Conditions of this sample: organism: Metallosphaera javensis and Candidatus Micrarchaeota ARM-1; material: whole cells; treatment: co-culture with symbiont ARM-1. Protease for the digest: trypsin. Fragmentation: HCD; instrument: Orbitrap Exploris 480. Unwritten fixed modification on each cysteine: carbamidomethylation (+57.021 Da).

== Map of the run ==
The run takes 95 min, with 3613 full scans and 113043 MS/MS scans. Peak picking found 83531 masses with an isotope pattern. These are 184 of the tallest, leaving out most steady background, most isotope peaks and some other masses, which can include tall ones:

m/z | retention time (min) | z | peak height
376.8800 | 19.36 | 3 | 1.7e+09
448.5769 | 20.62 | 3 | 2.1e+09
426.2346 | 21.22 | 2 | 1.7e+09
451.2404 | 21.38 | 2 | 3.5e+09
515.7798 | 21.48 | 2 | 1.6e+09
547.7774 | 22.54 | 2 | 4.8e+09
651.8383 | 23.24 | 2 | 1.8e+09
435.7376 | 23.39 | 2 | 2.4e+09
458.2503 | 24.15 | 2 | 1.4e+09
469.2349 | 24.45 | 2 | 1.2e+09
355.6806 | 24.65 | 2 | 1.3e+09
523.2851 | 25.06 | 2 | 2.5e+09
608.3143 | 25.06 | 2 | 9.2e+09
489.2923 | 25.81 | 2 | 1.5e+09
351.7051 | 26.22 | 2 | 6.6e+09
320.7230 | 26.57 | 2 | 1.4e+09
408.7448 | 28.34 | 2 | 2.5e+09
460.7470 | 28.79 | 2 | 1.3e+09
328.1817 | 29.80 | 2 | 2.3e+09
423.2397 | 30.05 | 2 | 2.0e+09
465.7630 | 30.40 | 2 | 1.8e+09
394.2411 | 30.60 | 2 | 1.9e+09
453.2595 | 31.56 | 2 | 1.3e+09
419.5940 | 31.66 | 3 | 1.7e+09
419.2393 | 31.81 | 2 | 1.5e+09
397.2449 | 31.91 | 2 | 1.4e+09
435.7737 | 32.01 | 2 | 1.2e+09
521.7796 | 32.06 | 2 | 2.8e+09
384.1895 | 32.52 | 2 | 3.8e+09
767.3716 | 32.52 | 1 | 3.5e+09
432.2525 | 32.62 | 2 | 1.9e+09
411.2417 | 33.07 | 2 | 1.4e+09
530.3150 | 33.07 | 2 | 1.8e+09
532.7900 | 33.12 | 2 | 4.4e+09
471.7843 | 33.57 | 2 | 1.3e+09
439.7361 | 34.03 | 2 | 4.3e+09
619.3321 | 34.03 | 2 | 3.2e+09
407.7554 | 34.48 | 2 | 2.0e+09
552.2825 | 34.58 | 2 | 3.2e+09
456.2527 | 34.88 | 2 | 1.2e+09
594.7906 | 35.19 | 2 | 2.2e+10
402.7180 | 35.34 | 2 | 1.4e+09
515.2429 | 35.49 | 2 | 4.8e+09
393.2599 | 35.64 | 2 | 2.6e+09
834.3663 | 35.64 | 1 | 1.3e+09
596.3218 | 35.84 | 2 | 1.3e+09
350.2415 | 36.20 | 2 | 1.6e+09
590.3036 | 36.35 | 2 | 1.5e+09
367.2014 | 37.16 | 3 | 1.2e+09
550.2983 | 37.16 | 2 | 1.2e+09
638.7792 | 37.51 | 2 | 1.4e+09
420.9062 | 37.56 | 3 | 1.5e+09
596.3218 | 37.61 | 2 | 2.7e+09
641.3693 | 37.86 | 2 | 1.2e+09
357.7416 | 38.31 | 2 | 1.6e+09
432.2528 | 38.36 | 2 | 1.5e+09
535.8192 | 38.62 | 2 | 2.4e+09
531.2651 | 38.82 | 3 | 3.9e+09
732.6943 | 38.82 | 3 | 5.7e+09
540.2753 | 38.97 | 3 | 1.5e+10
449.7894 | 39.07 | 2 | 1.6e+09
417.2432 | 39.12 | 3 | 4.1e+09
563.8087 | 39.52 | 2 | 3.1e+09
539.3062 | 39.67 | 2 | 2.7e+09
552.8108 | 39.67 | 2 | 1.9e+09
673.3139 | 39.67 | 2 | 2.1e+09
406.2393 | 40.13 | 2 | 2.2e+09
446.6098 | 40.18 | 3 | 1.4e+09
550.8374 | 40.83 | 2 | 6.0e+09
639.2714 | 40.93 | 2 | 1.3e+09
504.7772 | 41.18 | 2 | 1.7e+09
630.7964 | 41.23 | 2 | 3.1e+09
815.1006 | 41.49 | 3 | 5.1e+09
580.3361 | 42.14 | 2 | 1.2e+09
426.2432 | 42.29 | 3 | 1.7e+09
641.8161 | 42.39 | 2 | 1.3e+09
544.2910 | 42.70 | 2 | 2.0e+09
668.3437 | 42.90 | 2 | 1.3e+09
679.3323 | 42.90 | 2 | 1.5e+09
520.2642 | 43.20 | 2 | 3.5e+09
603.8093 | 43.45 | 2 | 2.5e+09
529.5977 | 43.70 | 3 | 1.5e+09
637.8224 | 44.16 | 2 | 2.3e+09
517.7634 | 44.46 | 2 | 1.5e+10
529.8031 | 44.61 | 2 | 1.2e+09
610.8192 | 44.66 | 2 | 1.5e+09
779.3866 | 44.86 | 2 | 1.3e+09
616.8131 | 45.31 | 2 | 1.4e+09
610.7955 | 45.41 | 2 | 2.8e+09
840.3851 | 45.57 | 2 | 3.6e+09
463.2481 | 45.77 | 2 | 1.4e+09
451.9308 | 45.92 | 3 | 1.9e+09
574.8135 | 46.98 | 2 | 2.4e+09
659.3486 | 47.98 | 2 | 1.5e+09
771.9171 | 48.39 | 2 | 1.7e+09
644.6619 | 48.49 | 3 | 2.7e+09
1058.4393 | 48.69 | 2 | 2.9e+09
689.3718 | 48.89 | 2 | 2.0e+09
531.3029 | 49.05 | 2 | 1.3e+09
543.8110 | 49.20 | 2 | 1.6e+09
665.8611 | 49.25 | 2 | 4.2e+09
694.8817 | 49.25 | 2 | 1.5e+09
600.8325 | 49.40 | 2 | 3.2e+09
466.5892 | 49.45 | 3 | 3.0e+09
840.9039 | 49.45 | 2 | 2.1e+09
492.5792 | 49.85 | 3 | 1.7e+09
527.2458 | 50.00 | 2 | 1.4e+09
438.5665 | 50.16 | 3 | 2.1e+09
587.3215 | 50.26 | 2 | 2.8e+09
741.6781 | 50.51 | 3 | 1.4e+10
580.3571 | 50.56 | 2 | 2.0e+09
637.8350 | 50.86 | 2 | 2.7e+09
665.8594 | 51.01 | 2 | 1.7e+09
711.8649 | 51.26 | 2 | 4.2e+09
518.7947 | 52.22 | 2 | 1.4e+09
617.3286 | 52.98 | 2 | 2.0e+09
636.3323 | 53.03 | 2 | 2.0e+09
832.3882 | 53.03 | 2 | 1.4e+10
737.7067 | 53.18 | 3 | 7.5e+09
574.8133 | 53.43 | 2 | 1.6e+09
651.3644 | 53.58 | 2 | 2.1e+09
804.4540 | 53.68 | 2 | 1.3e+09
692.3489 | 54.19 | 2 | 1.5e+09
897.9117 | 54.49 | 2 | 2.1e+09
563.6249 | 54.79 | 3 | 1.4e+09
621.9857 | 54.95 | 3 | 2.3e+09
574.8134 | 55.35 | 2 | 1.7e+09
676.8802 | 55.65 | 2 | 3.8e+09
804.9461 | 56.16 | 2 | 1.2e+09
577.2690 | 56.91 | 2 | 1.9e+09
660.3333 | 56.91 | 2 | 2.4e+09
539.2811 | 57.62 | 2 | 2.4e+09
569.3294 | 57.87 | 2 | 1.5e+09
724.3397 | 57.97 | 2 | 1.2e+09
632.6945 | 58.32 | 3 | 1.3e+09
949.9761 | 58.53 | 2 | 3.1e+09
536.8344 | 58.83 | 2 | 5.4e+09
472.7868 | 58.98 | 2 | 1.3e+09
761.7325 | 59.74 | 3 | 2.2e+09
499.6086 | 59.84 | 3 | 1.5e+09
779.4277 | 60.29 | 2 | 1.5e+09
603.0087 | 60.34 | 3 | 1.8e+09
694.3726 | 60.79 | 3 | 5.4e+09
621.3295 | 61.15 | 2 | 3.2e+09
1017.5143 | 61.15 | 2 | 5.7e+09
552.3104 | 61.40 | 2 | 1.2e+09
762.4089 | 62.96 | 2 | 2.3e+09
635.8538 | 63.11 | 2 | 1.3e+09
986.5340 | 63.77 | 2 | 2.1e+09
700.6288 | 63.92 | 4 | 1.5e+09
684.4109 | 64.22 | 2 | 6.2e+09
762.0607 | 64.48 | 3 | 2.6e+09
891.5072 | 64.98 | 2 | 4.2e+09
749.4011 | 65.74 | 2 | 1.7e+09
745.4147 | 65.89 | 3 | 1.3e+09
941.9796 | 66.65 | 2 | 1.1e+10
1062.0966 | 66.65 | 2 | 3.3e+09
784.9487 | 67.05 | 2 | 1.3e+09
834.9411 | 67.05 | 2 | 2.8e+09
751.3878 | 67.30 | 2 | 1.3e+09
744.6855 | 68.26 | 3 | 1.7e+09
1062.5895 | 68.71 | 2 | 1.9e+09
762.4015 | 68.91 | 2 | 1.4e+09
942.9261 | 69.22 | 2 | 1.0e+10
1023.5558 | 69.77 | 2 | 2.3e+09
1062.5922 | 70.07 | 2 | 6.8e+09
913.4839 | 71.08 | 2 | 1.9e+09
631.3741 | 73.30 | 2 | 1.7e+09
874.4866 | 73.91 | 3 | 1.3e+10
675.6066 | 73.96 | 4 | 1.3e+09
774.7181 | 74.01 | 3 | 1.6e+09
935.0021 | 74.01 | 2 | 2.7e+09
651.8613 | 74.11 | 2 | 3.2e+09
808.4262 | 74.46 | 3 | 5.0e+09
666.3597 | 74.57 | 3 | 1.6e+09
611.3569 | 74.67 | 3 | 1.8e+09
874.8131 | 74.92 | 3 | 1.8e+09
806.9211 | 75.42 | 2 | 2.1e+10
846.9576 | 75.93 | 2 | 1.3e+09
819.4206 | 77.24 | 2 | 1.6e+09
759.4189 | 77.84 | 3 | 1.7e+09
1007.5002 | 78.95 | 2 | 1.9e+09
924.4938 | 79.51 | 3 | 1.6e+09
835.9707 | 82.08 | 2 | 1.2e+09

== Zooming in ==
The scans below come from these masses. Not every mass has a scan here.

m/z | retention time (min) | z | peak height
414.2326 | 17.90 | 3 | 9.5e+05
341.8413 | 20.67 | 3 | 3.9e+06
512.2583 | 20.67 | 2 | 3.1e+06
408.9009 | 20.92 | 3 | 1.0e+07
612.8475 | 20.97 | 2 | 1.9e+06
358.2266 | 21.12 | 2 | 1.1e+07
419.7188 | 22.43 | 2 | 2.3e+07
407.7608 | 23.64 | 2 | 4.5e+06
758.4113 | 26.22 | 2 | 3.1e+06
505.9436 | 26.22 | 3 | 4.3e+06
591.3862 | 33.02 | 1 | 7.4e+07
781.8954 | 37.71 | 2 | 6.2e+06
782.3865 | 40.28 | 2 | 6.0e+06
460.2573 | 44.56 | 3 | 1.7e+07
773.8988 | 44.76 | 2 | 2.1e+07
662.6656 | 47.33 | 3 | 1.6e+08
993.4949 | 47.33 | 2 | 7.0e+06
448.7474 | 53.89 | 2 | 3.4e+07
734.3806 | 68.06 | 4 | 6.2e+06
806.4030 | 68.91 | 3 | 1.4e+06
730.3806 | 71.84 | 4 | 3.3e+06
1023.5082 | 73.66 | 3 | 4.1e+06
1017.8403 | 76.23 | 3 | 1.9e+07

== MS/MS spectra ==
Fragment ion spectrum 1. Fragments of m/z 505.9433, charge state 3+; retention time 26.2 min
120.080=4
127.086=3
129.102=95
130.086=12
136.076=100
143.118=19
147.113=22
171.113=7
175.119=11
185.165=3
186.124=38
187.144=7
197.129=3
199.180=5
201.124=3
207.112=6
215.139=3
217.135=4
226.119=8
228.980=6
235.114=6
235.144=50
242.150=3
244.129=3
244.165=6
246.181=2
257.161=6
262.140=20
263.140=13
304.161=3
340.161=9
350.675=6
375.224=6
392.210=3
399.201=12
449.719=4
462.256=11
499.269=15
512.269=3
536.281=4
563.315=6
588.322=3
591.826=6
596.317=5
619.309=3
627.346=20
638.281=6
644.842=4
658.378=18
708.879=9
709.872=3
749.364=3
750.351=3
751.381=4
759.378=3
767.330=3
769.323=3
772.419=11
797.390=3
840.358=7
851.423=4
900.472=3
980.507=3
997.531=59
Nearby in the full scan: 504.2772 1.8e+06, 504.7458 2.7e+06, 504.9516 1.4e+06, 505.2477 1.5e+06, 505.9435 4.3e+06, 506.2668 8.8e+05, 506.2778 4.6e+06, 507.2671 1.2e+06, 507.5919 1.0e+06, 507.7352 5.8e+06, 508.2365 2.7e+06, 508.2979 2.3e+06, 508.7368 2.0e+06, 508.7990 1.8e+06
Fragment annotation: 147.113 is y1 +K, 262.140 is y2 +D, 375.224 is y3 +L, 462.256 is y4 +S, 658.378 is y6 +PV, 772.419 is y7 +N, 900.472 is y8 +Q, 997.531 is y9 +P, 499.269 is y9++, 563.315 is y10++ +K, 591.826 is y11++ +G, 627.346 is y12++ +A, 708.879 is y13++ +Y, 263.140 is b2 +VY, 129.102 is y1-H2O, 130.086 is y1-NH3, 244.129 is y2-H2O, 980.507 is y9-NH3, 235.144 is a2, 186.124 is int. GK, 197.129 is int. PV, 201.124 is int. SL, 226.119 is int. PQ, 257.161 is int. AGK, 340.161 is int. PQN, 512.269 is int. PVSLD, 536.281 is int. PQNPV, 136.076 is Imm-Y
Hits:
1. VYAGKPQNPVSLDK | 0.99

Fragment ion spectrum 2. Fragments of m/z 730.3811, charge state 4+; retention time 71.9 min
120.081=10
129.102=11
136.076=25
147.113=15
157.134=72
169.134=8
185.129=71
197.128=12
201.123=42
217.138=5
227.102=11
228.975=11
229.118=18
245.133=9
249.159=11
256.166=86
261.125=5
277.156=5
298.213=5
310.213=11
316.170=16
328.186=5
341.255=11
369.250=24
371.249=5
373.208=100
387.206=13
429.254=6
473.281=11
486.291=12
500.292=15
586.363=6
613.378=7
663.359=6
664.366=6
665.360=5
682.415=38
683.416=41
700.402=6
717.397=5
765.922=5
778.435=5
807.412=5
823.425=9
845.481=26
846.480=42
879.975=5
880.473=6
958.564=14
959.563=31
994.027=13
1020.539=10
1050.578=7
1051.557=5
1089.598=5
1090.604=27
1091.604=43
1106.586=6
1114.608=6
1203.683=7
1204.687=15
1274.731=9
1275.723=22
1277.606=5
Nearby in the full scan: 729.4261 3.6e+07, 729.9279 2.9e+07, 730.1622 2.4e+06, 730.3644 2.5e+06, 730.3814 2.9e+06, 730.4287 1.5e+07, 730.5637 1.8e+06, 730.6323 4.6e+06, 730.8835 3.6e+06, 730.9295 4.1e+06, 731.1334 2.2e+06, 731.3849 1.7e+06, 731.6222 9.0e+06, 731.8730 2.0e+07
Fragment annotation: 147.113 is y1 +K, 373.208 is y10+++, 765.922 is y14++, 823.425 is y15++ +D, 879.975 is y16++ +L, 994.027 is y18++ +DL, 1050.578 is y19++ +L, 1114.608 is y20++ +Q, 229.118 is b2 +DI, 129.102 is y1-H2O, 201.123 is a2, 316.170 is int. IMA, 328.186 is int. LDV, 429.254 is int. IMAL, 136.076 is Imm-Y, 880.473 is y16++ 13C
Hits:
1. DIMALM[Oxidation]QLDLLDVADKEGRPLPYSAK | 0.55
2. DIM[Oxidation]ALMQLDLLDVADKEGRPLPYSAK | 0.35
Probably mixed in: AIALMLYPVIPEK, 2+, precursor 729.43. Ions: 185.129 is b2, 256.166 is b3, 369.250 is b4, 486.291 is y4, 500.292 is b5, 613.378 is b6, 682.415 is y6, 845.481 is y7, 958.564 is y8, 1089.598 is y9

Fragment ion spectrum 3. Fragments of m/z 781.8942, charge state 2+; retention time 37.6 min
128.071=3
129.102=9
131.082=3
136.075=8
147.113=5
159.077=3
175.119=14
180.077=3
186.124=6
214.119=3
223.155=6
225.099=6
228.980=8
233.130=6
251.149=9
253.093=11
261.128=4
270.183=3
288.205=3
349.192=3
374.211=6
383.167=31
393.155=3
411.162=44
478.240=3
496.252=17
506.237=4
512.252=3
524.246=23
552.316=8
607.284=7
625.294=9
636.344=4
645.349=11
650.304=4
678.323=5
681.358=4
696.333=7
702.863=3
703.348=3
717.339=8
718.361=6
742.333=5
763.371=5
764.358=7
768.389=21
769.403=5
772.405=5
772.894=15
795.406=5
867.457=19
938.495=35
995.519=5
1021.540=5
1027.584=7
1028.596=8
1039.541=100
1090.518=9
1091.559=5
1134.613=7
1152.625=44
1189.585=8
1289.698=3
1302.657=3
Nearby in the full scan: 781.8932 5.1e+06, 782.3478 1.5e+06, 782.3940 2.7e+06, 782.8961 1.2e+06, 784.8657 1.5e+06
Fragment annotation: 175.119 is y1 +R, 703.348 is y6, 1090.518 is y11, 1189.585 is y12 +V, 1302.657 is y13 +I, 261.128 is b2 +M[Oxidation]I, 374.211 is b3 +I, 233.130 is a2, 772.894 is precursor-H2O++
Hits:
1. M[Oxidation]IIVGGTATNGIDER | 0.90

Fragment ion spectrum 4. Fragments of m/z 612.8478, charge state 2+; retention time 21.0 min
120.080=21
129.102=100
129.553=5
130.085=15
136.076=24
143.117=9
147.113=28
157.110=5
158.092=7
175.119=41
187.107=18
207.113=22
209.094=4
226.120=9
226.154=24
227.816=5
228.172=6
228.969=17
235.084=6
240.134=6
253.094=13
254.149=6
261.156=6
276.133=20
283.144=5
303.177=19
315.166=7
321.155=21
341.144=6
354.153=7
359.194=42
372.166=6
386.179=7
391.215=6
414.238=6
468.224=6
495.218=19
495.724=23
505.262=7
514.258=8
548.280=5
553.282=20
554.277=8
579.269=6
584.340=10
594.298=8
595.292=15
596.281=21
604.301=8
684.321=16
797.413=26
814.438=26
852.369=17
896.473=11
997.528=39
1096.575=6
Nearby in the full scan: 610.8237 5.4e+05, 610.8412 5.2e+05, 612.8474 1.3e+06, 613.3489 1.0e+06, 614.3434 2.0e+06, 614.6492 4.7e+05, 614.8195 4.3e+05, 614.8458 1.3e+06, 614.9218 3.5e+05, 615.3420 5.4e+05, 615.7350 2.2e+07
Fragment annotation: 175.119 is y1 +R, 553.282 is y5, 684.321 is y6 +M, 797.413 is y7 +I, 896.473 is y8 +V, 997.528 is y9 +T, 1096.575 is y10 +V, 228.172 is b2 +KV, 157.110 is y1-H2O, 158.092 is y1-NH3
Hits:
1. KVTVIMPSHGR | 0.99

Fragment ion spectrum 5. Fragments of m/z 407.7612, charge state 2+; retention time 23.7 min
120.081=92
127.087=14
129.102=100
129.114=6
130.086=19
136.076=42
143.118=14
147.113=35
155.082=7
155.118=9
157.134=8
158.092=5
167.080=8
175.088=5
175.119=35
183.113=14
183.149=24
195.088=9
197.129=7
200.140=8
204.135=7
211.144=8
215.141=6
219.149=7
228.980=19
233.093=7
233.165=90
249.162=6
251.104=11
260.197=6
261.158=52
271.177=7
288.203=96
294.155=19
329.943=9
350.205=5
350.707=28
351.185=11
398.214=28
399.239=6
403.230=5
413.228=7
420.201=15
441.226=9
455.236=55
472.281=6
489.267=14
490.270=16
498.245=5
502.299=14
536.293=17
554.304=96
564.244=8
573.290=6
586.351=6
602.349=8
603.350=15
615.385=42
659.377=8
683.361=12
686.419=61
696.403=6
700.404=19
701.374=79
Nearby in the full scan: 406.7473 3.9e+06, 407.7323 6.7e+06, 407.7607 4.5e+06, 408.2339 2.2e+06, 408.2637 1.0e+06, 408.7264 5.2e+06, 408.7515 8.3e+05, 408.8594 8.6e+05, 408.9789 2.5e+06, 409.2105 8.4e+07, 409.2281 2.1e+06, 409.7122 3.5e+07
Fragment annotation: 175.119 is y1 +R, 288.203 is y2 +L, 403.230 is y3 +D, 502.299 is y4 +V, 615.385 is y5 +I, 686.419 is y6 +A, 200.140 is b2 +KA, 158.092 is y1-NH3, 271.177 is y2-NH3, 183.113 is b2-NH3, 129.114 is Imm-R
Hits:
1. KAIVDLR | 0.98

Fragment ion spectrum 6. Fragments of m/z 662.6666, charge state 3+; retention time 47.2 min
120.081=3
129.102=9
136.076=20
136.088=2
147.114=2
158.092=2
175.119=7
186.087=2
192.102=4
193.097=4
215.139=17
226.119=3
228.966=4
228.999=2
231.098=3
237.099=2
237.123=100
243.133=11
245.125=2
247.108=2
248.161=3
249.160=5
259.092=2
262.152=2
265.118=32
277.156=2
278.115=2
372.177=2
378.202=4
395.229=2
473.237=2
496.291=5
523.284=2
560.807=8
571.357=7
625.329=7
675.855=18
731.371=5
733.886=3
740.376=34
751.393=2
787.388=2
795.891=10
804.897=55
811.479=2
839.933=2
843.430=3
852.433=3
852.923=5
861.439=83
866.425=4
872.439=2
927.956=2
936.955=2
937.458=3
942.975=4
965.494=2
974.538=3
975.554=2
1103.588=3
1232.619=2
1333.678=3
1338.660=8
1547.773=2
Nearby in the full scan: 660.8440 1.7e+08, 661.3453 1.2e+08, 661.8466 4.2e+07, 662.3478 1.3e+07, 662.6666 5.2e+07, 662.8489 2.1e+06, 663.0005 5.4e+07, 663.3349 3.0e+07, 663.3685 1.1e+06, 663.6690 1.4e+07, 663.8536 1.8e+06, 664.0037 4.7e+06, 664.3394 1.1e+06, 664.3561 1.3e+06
Fragment annotation: 175.119 is y1 +R, 262.152 is y2 +S, 571.357 is y5 +PIV, 496.291 is y8++ +YTR, 560.807 is y9++ +E, 625.329 is y10++ +E, 675.855 is y11++ +T, 740.376 is y12++ +E, 804.897 is y13++ +E, 861.439 is y14++ +L, 942.975 is y15++ +Y, 265.118 is b2 +TY, 378.202 is b3 +L, 158.092 is y1-NH3, 245.125 is y2-NH3, 811.479 is y7-NH3, 974.538 is y8-NH3, 1103.588 is y9-NH3, 1232.619 is y10-NH3, 1333.678 is y11-NH3, 731.371 is y12-H2O++, 795.891 is y13-H2O++, 852.433 is y14-H2O++, 852.923 is y14-NH3++, 247.108 is b2-H2O, 237.123 is a2, 215.139 is int. LE-CO, 231.098 is int. ET, 243.133 is int. LE, 249.160 is int. YL-CO, 259.092 is int. EE, 277.156 is int. YL, 372.177 is int. LEE, 136.076 is Imm-Y
Hits:
1. TYLEETEEYTRPIVSR | 0.99

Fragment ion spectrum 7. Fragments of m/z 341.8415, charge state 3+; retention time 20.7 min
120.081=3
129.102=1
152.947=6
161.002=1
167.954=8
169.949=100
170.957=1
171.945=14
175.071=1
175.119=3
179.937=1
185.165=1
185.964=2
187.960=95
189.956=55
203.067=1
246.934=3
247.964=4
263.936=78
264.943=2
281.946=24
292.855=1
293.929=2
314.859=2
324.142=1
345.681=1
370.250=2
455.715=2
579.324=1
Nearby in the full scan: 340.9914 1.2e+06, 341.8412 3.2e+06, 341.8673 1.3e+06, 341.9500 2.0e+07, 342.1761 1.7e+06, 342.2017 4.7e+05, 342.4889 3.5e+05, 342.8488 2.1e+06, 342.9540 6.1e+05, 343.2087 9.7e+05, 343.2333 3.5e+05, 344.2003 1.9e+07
Fragment annotation: 175.119 is y1 +R, 579.324 is y4 +EFK, 345.681 is y5-H2O++, 120.081 is Imm-F
Hits:
1. SLDEEFKR | 0.90

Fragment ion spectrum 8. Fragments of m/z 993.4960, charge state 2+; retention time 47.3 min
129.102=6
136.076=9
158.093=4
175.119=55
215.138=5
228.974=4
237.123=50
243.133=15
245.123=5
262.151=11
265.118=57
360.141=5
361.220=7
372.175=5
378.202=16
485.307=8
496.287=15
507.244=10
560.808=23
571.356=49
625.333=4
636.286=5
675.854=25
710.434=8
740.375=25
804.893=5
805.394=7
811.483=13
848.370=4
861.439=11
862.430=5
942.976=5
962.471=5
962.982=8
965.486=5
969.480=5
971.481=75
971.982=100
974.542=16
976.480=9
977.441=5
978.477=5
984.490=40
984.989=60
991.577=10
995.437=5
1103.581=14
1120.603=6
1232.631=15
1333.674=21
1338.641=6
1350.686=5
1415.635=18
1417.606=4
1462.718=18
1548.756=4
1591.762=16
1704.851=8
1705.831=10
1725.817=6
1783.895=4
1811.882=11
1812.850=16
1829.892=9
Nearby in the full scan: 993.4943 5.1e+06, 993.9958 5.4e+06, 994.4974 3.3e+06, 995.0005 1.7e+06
Same neutral mass as scan 6, in a different charge state and at about the same time. Shared peaks include that scan's y8++, y9++, y10++, y11++, y12++, y13++, y14++ and y15++.
Fragment annotation: 175.119 is y1 +R, 262.151 is y2 +S, 361.220 is y3 +V, 571.356 is y5 +PI, 991.577 is y8 +YTR, 496.287 is y8++, 1120.603 is y9 +E, 560.808 is y9++, 625.333 is y10++ +E, 675.854 is y11++ +T, 740.375 is y12++ +E, 804.893 is y13++ +E, 861.439 is y14++ +L, 942.976 is y15++ +Y, 265.118 is b2 +TY, 378.202 is b3 +L, 507.244 is b4 +E, 636.286 is b5 +E, 1415.635 is b11, 1811.882 is b15, 158.093 is y1-NH3, 245.123 is y2-NH3, 710.434 is y6-NH3, 811.483 is y7-NH3, 974.542 is y8-NH3, 1103.581 is y9-NH3, 1232.631 is y10-NH3, 1333.674 is y11-NH3, 1462.718 is y12-NH3, 1591.762 is y13-NH3, 1704.851 is y14-NH3, 848.370 is b7-H2O, 237.123 is a2, 984.490 is precursor-H2O++, 984.989 is precursor-NH3++, 215.138 is int. LE-CO, 243.133 is int. LE, 360.141 is int. EET, 372.175 is int. LEE, 136.076 is Imm-Y, 805.394 is y13++ 13C
Hits:
1. TYLEETEEYTRPIVSR | 0.99

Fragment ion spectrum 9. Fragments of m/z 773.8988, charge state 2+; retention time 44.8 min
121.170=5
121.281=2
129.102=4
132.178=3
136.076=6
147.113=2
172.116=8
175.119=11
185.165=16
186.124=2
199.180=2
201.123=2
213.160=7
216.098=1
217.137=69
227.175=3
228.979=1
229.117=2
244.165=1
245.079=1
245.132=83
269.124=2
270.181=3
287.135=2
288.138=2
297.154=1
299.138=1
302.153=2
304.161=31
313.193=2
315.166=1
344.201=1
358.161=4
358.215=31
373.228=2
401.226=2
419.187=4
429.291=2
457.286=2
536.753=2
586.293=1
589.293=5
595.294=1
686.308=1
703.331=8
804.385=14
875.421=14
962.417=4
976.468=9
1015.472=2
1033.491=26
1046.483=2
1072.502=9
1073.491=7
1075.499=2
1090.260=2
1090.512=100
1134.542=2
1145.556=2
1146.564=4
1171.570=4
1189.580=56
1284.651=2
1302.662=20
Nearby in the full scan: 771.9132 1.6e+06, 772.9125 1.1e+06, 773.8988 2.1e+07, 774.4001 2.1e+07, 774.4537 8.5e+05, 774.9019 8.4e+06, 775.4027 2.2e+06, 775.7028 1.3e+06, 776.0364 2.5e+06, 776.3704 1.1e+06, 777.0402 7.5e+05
Compared with scan 3, the neutral mass is about 15.99 Da lighter. The peaks in common include scan 3's y1, y11, y12 and y13. Moved by the same mass: scan 3's b2 to 245.132, b3 to 358.215.
Fragment annotation: 175.119 is y1 +R, 304.161 is y2 +E, 419.187 is y3 +D, 589.293 is y5 +GI, 703.331 is y6 +N, 804.385 is y7 +T, 875.421 is y8 +A, 976.468 is y9 +T, 1033.491 is y10 +G, 1090.512 is y11 +G, 1189.580 is y12 +V, 595.294 is y12++, 1302.662 is y13 +I, 245.132 is b2 +MI, 358.215 is b3 +I, 457.286 is b4 +V, 287.135 is y2-NH3, 686.308 is y6-NH3, 1015.472 is y10-H2O, 1072.502 is y11-H2O, 1073.491 is y11-NH3, 536.753 is y11-H2O++, 1171.570 is y12-H2O, 586.293 is y12-H2O++, 1284.651 is y13-H2O, 217.137 is a2, 429.291 is a4, 185.165 is int. IV-CO, 199.180 is int. II-CO, 201.123 is int. ID-CO, 213.160 is int. IV, 216.098 is int. TN, 227.175 is int. II, 229.117 is int. ID, 245.079 is int. DE, 270.181 is int. IVG, 315.166 is int. VGGT, 358.161 is int. IDE
Hits:
1. MIIVGGTATNGIDER | 0.99

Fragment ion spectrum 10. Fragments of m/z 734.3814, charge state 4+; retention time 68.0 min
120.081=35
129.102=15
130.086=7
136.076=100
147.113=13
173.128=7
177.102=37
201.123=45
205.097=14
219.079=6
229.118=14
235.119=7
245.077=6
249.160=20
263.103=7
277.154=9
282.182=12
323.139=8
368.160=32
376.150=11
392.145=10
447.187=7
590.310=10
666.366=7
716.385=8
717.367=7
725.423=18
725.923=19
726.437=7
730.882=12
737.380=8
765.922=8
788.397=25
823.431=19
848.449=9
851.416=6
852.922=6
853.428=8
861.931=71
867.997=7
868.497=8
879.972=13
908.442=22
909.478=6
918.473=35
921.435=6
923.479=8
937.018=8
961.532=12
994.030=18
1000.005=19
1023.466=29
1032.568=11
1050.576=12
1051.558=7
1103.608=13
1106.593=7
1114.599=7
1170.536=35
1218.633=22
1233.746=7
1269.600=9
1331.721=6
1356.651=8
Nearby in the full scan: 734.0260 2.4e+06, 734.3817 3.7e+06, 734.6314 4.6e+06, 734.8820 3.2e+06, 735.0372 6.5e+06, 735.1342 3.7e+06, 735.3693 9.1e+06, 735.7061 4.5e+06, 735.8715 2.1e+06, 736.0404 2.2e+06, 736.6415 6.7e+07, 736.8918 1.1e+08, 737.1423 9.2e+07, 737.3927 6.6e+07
Fragment annotation: 147.113 is y1 +K, 716.385 is y13++, 765.922 is y14++ +V, 823.431 is y15++ +D, 879.972 is y16++ +L, 994.030 is y18++ +DL, 1050.576 is y19++ +L, 1114.599 is y20++ +Q, 229.118 is b2 +DI, 376.150 is b3 +M[Oxidation], 447.187 is b4 +A, 129.102 is y1-H2O, 130.086 is y1-NH3, 201.123 is a2, 136.076 is Imm-Y
Hits:
1. DIM[Oxidation]ALM[Oxidation]QLDLLDVADKEGRPLPYSAK | 0.90

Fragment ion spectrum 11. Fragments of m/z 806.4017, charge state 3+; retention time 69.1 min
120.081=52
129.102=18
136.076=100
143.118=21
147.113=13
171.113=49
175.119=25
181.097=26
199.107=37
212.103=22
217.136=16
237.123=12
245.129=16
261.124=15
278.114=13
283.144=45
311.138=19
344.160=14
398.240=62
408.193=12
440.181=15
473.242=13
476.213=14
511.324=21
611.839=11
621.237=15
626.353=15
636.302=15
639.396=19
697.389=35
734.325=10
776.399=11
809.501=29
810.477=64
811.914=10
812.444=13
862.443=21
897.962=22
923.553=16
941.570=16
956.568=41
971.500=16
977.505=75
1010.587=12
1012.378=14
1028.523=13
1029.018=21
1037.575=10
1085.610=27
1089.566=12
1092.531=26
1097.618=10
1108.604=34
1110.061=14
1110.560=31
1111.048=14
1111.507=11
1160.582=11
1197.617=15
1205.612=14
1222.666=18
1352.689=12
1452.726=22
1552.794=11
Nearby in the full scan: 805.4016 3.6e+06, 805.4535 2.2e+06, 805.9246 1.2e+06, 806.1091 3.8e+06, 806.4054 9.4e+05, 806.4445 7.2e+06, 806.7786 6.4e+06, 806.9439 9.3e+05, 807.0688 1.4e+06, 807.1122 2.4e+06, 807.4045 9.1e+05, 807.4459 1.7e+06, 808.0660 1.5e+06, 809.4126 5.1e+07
Fragment annotation: 175.119 is y1 +R, 639.396 is y5, 809.501 is y7 +GI, 956.568 is y8 +F, 1085.610 is y9 +E, 1222.666 is y10 +H, 611.839 is y10++, 1452.726 is y12 +DD, 776.399 is y13++ +V, 811.914 is y14++ +A, 862.443 is y15++ +T, 897.962 is y16++ +A, 971.500 is y17++ +F, 1028.523 is y18++ +N, 1110.061 is y19++ +Y, 1160.582 is y20++ +T, 199.107 is b2 +PT, 476.213 is b4 +YN, 181.097 is b2-H2O, 344.160 is b3-H2O, 171.113 is a2, 278.114 is int. YN, 120.081 is Imm-F, 136.076 is Imm-Y, 1029.018 is y18++ 13C, 1110.560 is y19++ 13C
Hits:
1. PTYNFATAVDDHEFGITHILR | 0.99

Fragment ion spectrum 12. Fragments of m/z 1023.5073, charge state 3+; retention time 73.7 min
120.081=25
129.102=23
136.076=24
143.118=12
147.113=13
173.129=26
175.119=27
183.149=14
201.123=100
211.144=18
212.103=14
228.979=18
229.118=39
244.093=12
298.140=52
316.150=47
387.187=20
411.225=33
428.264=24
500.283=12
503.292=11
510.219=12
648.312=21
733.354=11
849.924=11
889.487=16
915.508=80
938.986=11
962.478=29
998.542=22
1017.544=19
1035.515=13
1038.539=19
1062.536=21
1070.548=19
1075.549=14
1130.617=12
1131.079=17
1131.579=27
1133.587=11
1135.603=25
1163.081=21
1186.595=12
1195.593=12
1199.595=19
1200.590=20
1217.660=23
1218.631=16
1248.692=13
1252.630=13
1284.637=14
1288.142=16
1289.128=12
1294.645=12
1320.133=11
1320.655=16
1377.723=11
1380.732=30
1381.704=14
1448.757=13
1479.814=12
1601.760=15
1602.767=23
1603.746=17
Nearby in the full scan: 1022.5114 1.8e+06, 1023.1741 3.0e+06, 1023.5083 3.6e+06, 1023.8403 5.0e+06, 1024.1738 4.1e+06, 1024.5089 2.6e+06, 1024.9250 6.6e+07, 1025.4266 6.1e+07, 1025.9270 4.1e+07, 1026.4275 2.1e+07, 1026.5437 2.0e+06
Fragment annotation: 175.119 is y1 +R, 503.292 is y4 +SIQ, 915.508 is y8, 1062.536 is y9 +M[Oxidation], 1199.595 is y10 +H, 849.924 is y14++, 1070.548 is y18++, 1163.081 is y20++ +GQ, 1284.637 is y22++ +DQ, 1320.133 is y23++ +A, 229.118 is b2 +DI, 316.150 is b3 +S, 998.542 is y9-CH4SO, 1135.603 is y10-CH4SO, 1248.692 is y11-CH4SO, 1377.723 is y12-CH4SO, 1448.757 is y13-CH4SO, 962.478 is y16-NH3++, 1038.539 is y18-CH4SO++, 1131.079 is y20-CH4SO++, 1288.142 is y23-CH4SO++, 298.140 is b3-H2O, 411.225 is b4-H2O, 201.123 is a2, 387.187 is int. SLAD, 1131.579 is y20-CH4SO++ 13C, 1200.590 is y10 13C
Hits:
1. DISLADQGQAQLEWAELHM[Oxidation]PALMSIQR picked at isotope +1 | 0.90

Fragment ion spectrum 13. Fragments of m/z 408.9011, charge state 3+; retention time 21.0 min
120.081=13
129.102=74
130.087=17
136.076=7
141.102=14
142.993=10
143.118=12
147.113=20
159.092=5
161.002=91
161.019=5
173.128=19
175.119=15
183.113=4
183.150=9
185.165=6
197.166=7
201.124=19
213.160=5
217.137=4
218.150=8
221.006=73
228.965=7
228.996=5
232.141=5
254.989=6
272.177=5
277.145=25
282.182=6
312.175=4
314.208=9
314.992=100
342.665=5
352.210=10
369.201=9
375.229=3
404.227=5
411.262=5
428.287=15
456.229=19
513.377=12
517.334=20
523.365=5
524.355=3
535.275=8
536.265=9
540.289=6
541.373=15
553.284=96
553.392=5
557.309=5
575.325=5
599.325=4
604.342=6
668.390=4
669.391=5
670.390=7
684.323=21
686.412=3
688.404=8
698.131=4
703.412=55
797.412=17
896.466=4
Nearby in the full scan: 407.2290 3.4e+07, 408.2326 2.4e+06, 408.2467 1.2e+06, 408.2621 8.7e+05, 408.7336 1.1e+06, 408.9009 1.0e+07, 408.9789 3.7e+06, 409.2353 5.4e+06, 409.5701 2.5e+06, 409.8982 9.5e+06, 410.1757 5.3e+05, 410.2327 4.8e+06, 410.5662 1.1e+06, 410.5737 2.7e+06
The same neutral mass as scan 4, in a different charge state and at about the same time. The peaks in common include scan 4's y1, y5, y6, y7 and y8.
Fragment annotation: 175.119 is y1 +R, 232.141 is y2 +G, 369.201 is y3 +H, 456.229 is y4 +S, 553.284 is y5 +P, 277.145 is y5++, 684.323 is y6 +M, 342.665 is y6++, 797.412 is y7 +I, 896.466 is y8 +V, 428.287 is b4, 541.373 is b5 +I, 535.275 is y5-H2O, 536.265 is y5-NH3, 540.289 is y10-NH3++, 411.262 is b4-NH3, 523.365 is b5-H2O, 513.377 is a5, 314.208 is int. TVI
Hits:
1. KVTVIMPSHGR | 0.99

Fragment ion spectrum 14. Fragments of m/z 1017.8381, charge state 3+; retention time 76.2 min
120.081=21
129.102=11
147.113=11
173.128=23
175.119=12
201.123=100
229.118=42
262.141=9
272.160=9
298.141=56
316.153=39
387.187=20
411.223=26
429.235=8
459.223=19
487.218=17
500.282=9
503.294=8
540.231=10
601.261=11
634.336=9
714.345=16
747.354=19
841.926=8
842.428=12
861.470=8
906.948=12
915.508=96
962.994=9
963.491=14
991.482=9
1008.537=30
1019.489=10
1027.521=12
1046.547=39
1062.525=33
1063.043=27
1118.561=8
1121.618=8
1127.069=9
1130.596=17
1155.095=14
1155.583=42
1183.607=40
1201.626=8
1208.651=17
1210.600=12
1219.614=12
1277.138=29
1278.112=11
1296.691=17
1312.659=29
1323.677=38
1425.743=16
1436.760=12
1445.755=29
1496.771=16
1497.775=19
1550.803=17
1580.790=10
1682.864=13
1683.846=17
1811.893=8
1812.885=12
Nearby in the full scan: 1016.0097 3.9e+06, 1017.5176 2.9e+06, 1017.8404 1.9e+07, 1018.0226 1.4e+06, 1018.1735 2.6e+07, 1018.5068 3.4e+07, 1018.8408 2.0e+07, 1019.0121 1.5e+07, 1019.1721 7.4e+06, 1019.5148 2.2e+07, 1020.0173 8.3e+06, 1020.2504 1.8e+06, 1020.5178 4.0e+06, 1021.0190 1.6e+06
Fragment annotation: 175.119 is y1 +R, 503.294 is y4 +SIQ, 634.336 is y5 +M, 915.508 is y8 +PAL, 1046.547 is y9 +M, 1183.607 is y10 +H, 1296.691 is y11 +L, 1425.743 is y12 +E, 1496.771 is y13 +A, 1682.864 is y14 +W, 841.926 is y14++, 1811.893 is y15 +E, 962.994 is y16++ +L, 229.118 is b2 +DI, 316.153 is b3 +S, 429.235 is b4 +L, 1210.600 is y21-NH3++, 298.141 is b3-H2O, 411.223 is b4-H2O, 201.123 is a2, 272.160 is int. SLA, 387.187 is int. SLAD, 842.428 is y14++ 13C, 963.491 is y16++ 13C, 1497.775 is y13 13C, 1812.885 is y15 13C
Hits:
1. DISLADQGQAQLEWAELHMPALMSIQR | 0.99

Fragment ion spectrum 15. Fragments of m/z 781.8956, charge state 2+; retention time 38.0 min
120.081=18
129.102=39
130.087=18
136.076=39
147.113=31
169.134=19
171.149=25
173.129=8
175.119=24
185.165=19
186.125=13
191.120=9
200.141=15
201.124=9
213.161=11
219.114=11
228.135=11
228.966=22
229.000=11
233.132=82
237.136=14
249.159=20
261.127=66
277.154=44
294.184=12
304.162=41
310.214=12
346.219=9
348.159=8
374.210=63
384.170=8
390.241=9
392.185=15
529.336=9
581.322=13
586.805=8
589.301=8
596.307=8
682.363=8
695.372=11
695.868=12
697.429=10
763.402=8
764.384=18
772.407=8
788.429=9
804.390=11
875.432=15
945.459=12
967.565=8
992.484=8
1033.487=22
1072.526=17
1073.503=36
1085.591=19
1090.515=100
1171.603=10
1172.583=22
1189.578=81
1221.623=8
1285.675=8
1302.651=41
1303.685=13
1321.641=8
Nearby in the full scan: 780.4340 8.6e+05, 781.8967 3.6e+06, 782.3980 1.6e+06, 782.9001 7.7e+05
Same precursor as scan 3 and at about the same time. Recurring here: scan 3's b2, b3, y1, y11, y12 and y13.
Fragment annotation: 175.119 is y1 +R, 304.162 is y2 +E, 589.301 is y5 +GID, 804.390 is y7 +TN, 875.432 is y8 +A, 1033.487 is y10 +GT, 1090.515 is y11 +G, 1189.578 is y12 +V, 1302.651 is y13 +I, 261.127 is b2 +M[Oxidation]I, 374.210 is b3 +I, 1073.503 is y11-NH3, 310.214 is b3-CH4SO, 233.132 is a2, 346.219 is a3, 185.165 is int. IV-CO, 213.161 is int. IV
Hits:
1. M[Oxidation]IIVGGTATNGIDER | 0.99

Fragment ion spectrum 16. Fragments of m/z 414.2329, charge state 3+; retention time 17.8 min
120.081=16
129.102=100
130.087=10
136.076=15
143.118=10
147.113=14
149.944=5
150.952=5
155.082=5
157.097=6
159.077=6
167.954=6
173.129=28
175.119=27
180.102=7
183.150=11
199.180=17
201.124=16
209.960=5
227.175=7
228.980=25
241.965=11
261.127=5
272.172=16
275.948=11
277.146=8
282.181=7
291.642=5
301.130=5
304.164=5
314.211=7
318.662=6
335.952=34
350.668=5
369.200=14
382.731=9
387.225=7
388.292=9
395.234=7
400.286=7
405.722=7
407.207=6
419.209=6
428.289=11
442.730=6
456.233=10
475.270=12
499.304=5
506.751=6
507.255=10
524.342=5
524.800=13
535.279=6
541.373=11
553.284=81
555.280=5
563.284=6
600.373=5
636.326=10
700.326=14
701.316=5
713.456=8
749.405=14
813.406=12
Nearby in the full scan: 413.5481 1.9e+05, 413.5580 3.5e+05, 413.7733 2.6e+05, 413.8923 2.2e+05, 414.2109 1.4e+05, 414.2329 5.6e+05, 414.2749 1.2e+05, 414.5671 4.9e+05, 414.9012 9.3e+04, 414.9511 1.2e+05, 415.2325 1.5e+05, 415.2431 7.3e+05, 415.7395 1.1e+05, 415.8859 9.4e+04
Compared with scan 13, this peptide measures about 16.00 Da heavier. Recurring here: scan 13's b4, b5, y1, y3, y4, y5 and y5++. Shifted by that mass, divided by the ion's charge: that scan's y6 to 700.326, y6++ to 350.668, y7 to 813.406.
Fragment annotation: 175.119 is y1 +R, 369.200 is y3 +HG, 456.233 is y4 +S, 553.284 is y5 +P, 277.146 is y5++, 700.326 is y6 +M[Oxidation], 350.668 is y6++, 813.406 is y7 +I, 407.207 is y7++, 428.289 is b4, 541.373 is b5 +I, 535.279 is y5-H2O, 636.326 is y6-CH4SO, 749.405 is y7-CH4SO, 524.342 is b5-NH3, 314.211 is int. TVI
Hits:
1. KVTVIM[Oxidation]PSHGR | 0.99

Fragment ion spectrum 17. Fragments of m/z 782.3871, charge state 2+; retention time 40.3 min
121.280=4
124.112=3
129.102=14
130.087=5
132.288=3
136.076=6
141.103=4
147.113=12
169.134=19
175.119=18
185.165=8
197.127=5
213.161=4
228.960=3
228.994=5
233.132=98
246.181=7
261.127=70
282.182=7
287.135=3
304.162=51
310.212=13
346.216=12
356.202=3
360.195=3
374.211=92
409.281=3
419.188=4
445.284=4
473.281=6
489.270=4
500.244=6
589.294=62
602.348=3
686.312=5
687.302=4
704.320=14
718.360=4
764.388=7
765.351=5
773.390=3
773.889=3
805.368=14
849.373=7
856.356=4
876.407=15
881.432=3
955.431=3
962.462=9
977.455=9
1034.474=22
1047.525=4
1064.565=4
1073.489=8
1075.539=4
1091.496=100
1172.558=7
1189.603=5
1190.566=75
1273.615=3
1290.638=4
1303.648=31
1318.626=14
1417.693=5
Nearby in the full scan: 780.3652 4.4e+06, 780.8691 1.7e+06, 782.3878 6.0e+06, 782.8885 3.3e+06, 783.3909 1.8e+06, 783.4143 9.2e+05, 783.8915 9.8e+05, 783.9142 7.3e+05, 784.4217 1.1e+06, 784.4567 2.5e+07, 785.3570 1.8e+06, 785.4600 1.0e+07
Against scan 15, the neutral mass is about 0.98 Da heavier. The peaks in common include scan 15's b2, b3, y1, y2 and y5. Shifted by that mass: that scan's y7 to 805.368, y8 to 876.407, y10 to 1034.474, y11 to 1091.496, y12 to 1190.566.
Fragment annotation: 175.119 is y1 +R, 304.162 is y2 +E, 419.188 is y3 +D, 589.294 is y5 +GI, 704.320 is y6 +N[Deamidated], 805.368 is y7 +T, 876.407 is y8 +A, 977.455 is y9 +T, 1034.474 is y10 +G, 1091.496 is y11 +G, 1190.566 is y12 +V, 1303.648 is y13 +I, 261.127 is b2 +M[Oxidation]I, 374.211 is b3 +I, 473.281 is b4 +V, 287.135 is y2-NH3, 686.312 is y6-H2O, 1073.489 is y11-H2O, 1172.558 is y12-H2O, 197.127 is b2-CH4SO, 310.212 is b3-CH4SO, 356.202 is b3-H2O, 409.281 is b4-CH4SO, 233.132 is a2, 346.216 is a3, 445.284 is a4, 773.390 is precursor-H2O++, 185.165 is int. IV-CO, 213.161 is int. IV, 773.889 is precursor-H2O++ 13C
Hits:
1. M[Oxidation]IIVGGTATN[Deamidated]GIDER | 0.99

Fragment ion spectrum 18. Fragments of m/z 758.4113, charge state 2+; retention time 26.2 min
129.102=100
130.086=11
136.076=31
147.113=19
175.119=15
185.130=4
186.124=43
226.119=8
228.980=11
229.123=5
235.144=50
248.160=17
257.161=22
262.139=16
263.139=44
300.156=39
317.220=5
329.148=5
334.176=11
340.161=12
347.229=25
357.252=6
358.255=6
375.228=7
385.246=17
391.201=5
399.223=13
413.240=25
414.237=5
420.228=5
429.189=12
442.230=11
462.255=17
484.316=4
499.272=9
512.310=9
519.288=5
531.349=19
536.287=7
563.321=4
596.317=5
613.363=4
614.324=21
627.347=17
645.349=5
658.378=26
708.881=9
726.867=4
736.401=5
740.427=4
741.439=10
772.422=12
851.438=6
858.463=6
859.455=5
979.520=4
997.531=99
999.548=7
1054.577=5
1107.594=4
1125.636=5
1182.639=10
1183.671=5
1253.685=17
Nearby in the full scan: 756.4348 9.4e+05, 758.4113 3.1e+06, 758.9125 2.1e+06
The same neutral mass as scan 1, in a different charge state and at about the same time. The peaks in common include scan 1's y4, y6, y7, y9, y9++, y10++, y12++ and y13++.
Fragment annotation: 147.113 is y1 +K, 262.139 is y2 +D, 375.228 is y3 +L, 462.255 is y4 +S, 658.378 is y6 +PV, 772.422 is y7 +N, 997.531 is y9 +PQ, 499.272 is y9++, 1125.636 is y10 +K, 563.321 is y10++, 1182.639 is y11 +G, 1253.685 is y12 +A, 627.347 is y12++, 708.881 is y13++ +Y, 263.139 is b2 +VY, 334.176 is b3 +A, 391.201 is b4 +G, 519.288 is b5 +K, 858.463 is b8 +PQN, 1054.577 is b10 +PV, 129.102 is y1-H2O, 130.086 is y1-NH3, 442.230 is y8-NH3++, 979.520 is y9-H2O, 235.144 is a2, 186.124 is int. GK, 226.119 is int. PQ, 257.161 is int. AGK, 340.161 is int. PQN, 420.228 is int. YAGK, 536.287 is int. PQNPV, 136.076 is Imm-Y
Hits:
1. VYAGKPQNPVSLDK | 0.99

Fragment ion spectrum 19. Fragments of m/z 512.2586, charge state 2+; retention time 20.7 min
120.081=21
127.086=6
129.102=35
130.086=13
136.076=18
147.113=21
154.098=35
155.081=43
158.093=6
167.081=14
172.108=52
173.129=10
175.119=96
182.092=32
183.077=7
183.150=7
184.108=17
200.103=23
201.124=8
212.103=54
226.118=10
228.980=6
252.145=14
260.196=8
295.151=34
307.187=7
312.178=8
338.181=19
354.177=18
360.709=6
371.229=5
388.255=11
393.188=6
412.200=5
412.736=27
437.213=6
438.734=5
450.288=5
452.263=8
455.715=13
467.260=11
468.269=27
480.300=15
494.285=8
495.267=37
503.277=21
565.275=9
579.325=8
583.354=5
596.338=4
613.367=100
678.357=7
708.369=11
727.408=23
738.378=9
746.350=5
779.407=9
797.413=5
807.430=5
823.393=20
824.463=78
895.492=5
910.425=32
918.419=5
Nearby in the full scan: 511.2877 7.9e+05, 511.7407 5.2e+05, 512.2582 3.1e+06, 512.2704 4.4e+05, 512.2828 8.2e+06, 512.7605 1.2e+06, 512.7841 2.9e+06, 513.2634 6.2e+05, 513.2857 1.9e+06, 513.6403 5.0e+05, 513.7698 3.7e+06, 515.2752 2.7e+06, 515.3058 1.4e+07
Fragment annotation: 175.119 is y1 +R, 450.288 is y3 +FK, 579.325 is y4 +E, 708.369 is y5 +E, 823.393 is y6 +D, 412.200 is y6++, 201.124 is b2 +SL, 158.093 is y1-NH3, 173.129 is a2, 120.081 is Imm-F
Hits:
1. SLDEEFKR | 0.85
2. LSDEEFKR | 0.10

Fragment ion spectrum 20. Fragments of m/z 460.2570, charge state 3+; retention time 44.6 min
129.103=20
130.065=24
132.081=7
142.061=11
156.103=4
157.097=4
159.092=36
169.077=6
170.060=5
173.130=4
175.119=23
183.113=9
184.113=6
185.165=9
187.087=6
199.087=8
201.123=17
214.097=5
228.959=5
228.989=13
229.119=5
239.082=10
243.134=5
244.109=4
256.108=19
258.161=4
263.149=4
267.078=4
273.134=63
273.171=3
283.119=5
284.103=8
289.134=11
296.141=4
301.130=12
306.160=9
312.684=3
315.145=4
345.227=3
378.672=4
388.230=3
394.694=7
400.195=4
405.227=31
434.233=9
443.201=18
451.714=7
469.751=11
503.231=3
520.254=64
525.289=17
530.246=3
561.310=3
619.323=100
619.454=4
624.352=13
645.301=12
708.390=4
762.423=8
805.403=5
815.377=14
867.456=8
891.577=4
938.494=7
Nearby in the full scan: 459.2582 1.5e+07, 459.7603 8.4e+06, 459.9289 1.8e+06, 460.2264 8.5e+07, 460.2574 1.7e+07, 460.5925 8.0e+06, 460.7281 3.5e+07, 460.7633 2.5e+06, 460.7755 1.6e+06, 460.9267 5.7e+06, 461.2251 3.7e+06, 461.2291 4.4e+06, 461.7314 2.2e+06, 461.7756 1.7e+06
Fragment annotation: 175.119 is y1 +R, 388.230 is y3 +NV, 525.289 is y4 +H, 263.149 is y4++, 624.352 is y5 +V, 312.684 is y5++, 867.456 is y7 +GW, 434.233 is y7++, 938.494 is y8 +A, 469.751 is y8++, 229.119 is b2 +EV, 201.123 is a2, 315.145 is int. AGW, 159.092 is Imm-W
Hits:
1. EVVLAGWVHNVR | 0.99

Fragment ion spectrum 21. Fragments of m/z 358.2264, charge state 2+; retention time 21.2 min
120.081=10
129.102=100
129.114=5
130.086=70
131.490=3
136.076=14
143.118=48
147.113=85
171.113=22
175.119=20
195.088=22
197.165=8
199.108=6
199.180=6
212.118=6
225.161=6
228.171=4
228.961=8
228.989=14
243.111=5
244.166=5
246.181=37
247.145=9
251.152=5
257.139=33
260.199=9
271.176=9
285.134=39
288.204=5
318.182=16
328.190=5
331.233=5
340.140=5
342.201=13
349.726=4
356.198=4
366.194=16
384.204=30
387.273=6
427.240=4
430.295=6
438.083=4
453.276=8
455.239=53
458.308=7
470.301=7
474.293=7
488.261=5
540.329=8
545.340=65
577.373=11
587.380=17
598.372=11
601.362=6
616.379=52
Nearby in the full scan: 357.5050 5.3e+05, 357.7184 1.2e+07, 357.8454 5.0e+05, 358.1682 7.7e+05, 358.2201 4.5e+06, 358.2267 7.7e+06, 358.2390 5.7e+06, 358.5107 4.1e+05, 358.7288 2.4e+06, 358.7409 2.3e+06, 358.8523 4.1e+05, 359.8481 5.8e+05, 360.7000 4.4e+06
Fragment annotation: 175.119 is y1 +R, 288.204 is y2 +I, 387.273 is y3 +V, 458.308 is y4 +A, 545.340 is y5 +S, 616.379 is y6 +A, 171.113 is b2 +VA, 271.176 is y2-NH3, 598.372 is y6-H2O, 143.118 is a2, 129.114 is Imm-R
Hits:
1. VASAVIR | 0.95

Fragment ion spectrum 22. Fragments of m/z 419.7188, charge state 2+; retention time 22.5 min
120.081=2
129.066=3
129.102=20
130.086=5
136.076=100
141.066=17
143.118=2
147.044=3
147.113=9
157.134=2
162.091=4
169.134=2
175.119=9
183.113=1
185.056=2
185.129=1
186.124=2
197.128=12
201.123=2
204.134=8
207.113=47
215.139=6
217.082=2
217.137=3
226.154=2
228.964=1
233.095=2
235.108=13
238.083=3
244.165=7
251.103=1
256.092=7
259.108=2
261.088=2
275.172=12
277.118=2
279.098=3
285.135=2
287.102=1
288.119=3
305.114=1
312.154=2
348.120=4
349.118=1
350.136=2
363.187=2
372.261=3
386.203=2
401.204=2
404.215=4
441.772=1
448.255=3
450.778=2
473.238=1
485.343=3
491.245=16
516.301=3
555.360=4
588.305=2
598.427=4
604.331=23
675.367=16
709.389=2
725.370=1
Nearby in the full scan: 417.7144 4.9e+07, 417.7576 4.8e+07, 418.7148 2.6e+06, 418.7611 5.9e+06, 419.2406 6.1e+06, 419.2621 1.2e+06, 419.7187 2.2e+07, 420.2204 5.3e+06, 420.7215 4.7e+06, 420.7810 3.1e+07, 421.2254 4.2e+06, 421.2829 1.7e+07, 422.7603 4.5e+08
Fragment annotation: 147.113 is y1 +K, 204.134 is y2 +G, 275.172 is y3 +A, 404.215 is y4 +E, 491.245 is y5 +S, 604.331 is y6 +L, 675.367 is y7 +A, 235.108 is b2 +YA, 129.102 is y1-H2O, 130.086 is y1-NH3, 186.124 is y2-H2O, 386.203 is y4-H2O, 473.238 is y5-H2O, 207.113 is a2, 129.066 is int. AG, 157.134 is int. AL-CO, 183.113 is int. LS-H2O, 185.129 is int. AL, 201.123 is int. LS, 217.082 is int. SE, 288.119 is int. SEA, 401.204 is int. ALSE, 136.076 is Imm-Y
Hits:
1. YALSEAGK | 0.99

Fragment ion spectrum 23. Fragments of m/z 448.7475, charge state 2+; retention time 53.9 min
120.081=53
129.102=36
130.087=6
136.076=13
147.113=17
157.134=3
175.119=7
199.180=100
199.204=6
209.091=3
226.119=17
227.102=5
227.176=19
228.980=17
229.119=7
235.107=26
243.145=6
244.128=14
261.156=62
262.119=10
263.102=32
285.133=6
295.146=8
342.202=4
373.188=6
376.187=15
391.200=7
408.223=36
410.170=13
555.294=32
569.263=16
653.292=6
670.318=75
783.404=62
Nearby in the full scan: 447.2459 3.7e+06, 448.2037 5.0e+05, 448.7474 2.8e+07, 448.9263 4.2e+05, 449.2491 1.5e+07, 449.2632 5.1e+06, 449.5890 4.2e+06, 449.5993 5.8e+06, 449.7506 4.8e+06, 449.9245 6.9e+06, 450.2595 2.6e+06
Fragment annotation: 147.113 is y1 +K, 261.156 is y2 +N, 408.223 is y3 +F, 555.294 is y4 +F, 670.318 is y5 +D, 783.404 is y6 +L, 227.176 is b2 +IL, 342.202 is b3 +D, 129.102 is y1-H2O, 130.087 is y1-NH3, 243.145 is y2-H2O, 244.128 is y2-NH3, 391.200 is y3-NH3, 653.292 is y5-NH3, 199.180 is a2, 229.119 is int. LD, 235.107 is int. DF-CO, 262.119 is int. FN, 263.102 is int. DF, 295.146 is int. FF, 376.187 is int. LDF, 410.170 is int. DFF, 120.081 is Imm-F
Hits:
1. ILDFFNK | 0.99

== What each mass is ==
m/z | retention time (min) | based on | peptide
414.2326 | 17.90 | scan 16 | KVTVIM[Oxidation]PSHGR
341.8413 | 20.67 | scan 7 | SLDEEFKR
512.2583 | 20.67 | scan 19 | SLDEEFKR
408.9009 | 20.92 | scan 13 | KVTVIMPSHGR
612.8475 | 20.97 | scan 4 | KVTVIMPSHGR
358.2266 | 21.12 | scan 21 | VASAVIR
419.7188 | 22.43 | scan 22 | YALSEAGK
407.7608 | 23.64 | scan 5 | KAIVDLR
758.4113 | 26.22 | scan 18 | VYAGKPQNPVSLDK
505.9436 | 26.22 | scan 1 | VYAGKPQNPVSLDK
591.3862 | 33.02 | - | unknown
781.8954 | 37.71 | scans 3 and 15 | M[Oxidation]IIVGGTATNGIDER
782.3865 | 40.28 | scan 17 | M[Oxidation]IIVGGTATN[Deamidated]GIDER
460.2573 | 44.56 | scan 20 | EVVLAGWVHNVR
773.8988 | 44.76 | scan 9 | MIIVGGTATNGIDER
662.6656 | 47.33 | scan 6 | TYLEETEEYTRPIVSR
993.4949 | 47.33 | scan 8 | TYLEETEEYTRPIVSR
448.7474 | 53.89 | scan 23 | ILDFFNK
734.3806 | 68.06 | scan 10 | DIM[Oxidation]ALM[Oxidation]QLDLLDVADKEGRPLPYSAK
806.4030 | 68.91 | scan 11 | PTYNFATAVDDHEFGITHILR
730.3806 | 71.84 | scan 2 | DIMALM[Oxidation]QLDLLDVADKEGRPLPYSAK (site uncertain)
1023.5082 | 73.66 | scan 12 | DISLADQGQAQLEWAELHM[Oxidation]PALMSIQR picked at isotope +1
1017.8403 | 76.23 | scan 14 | DISLADQGQAQLEWAELHMPALMSIQR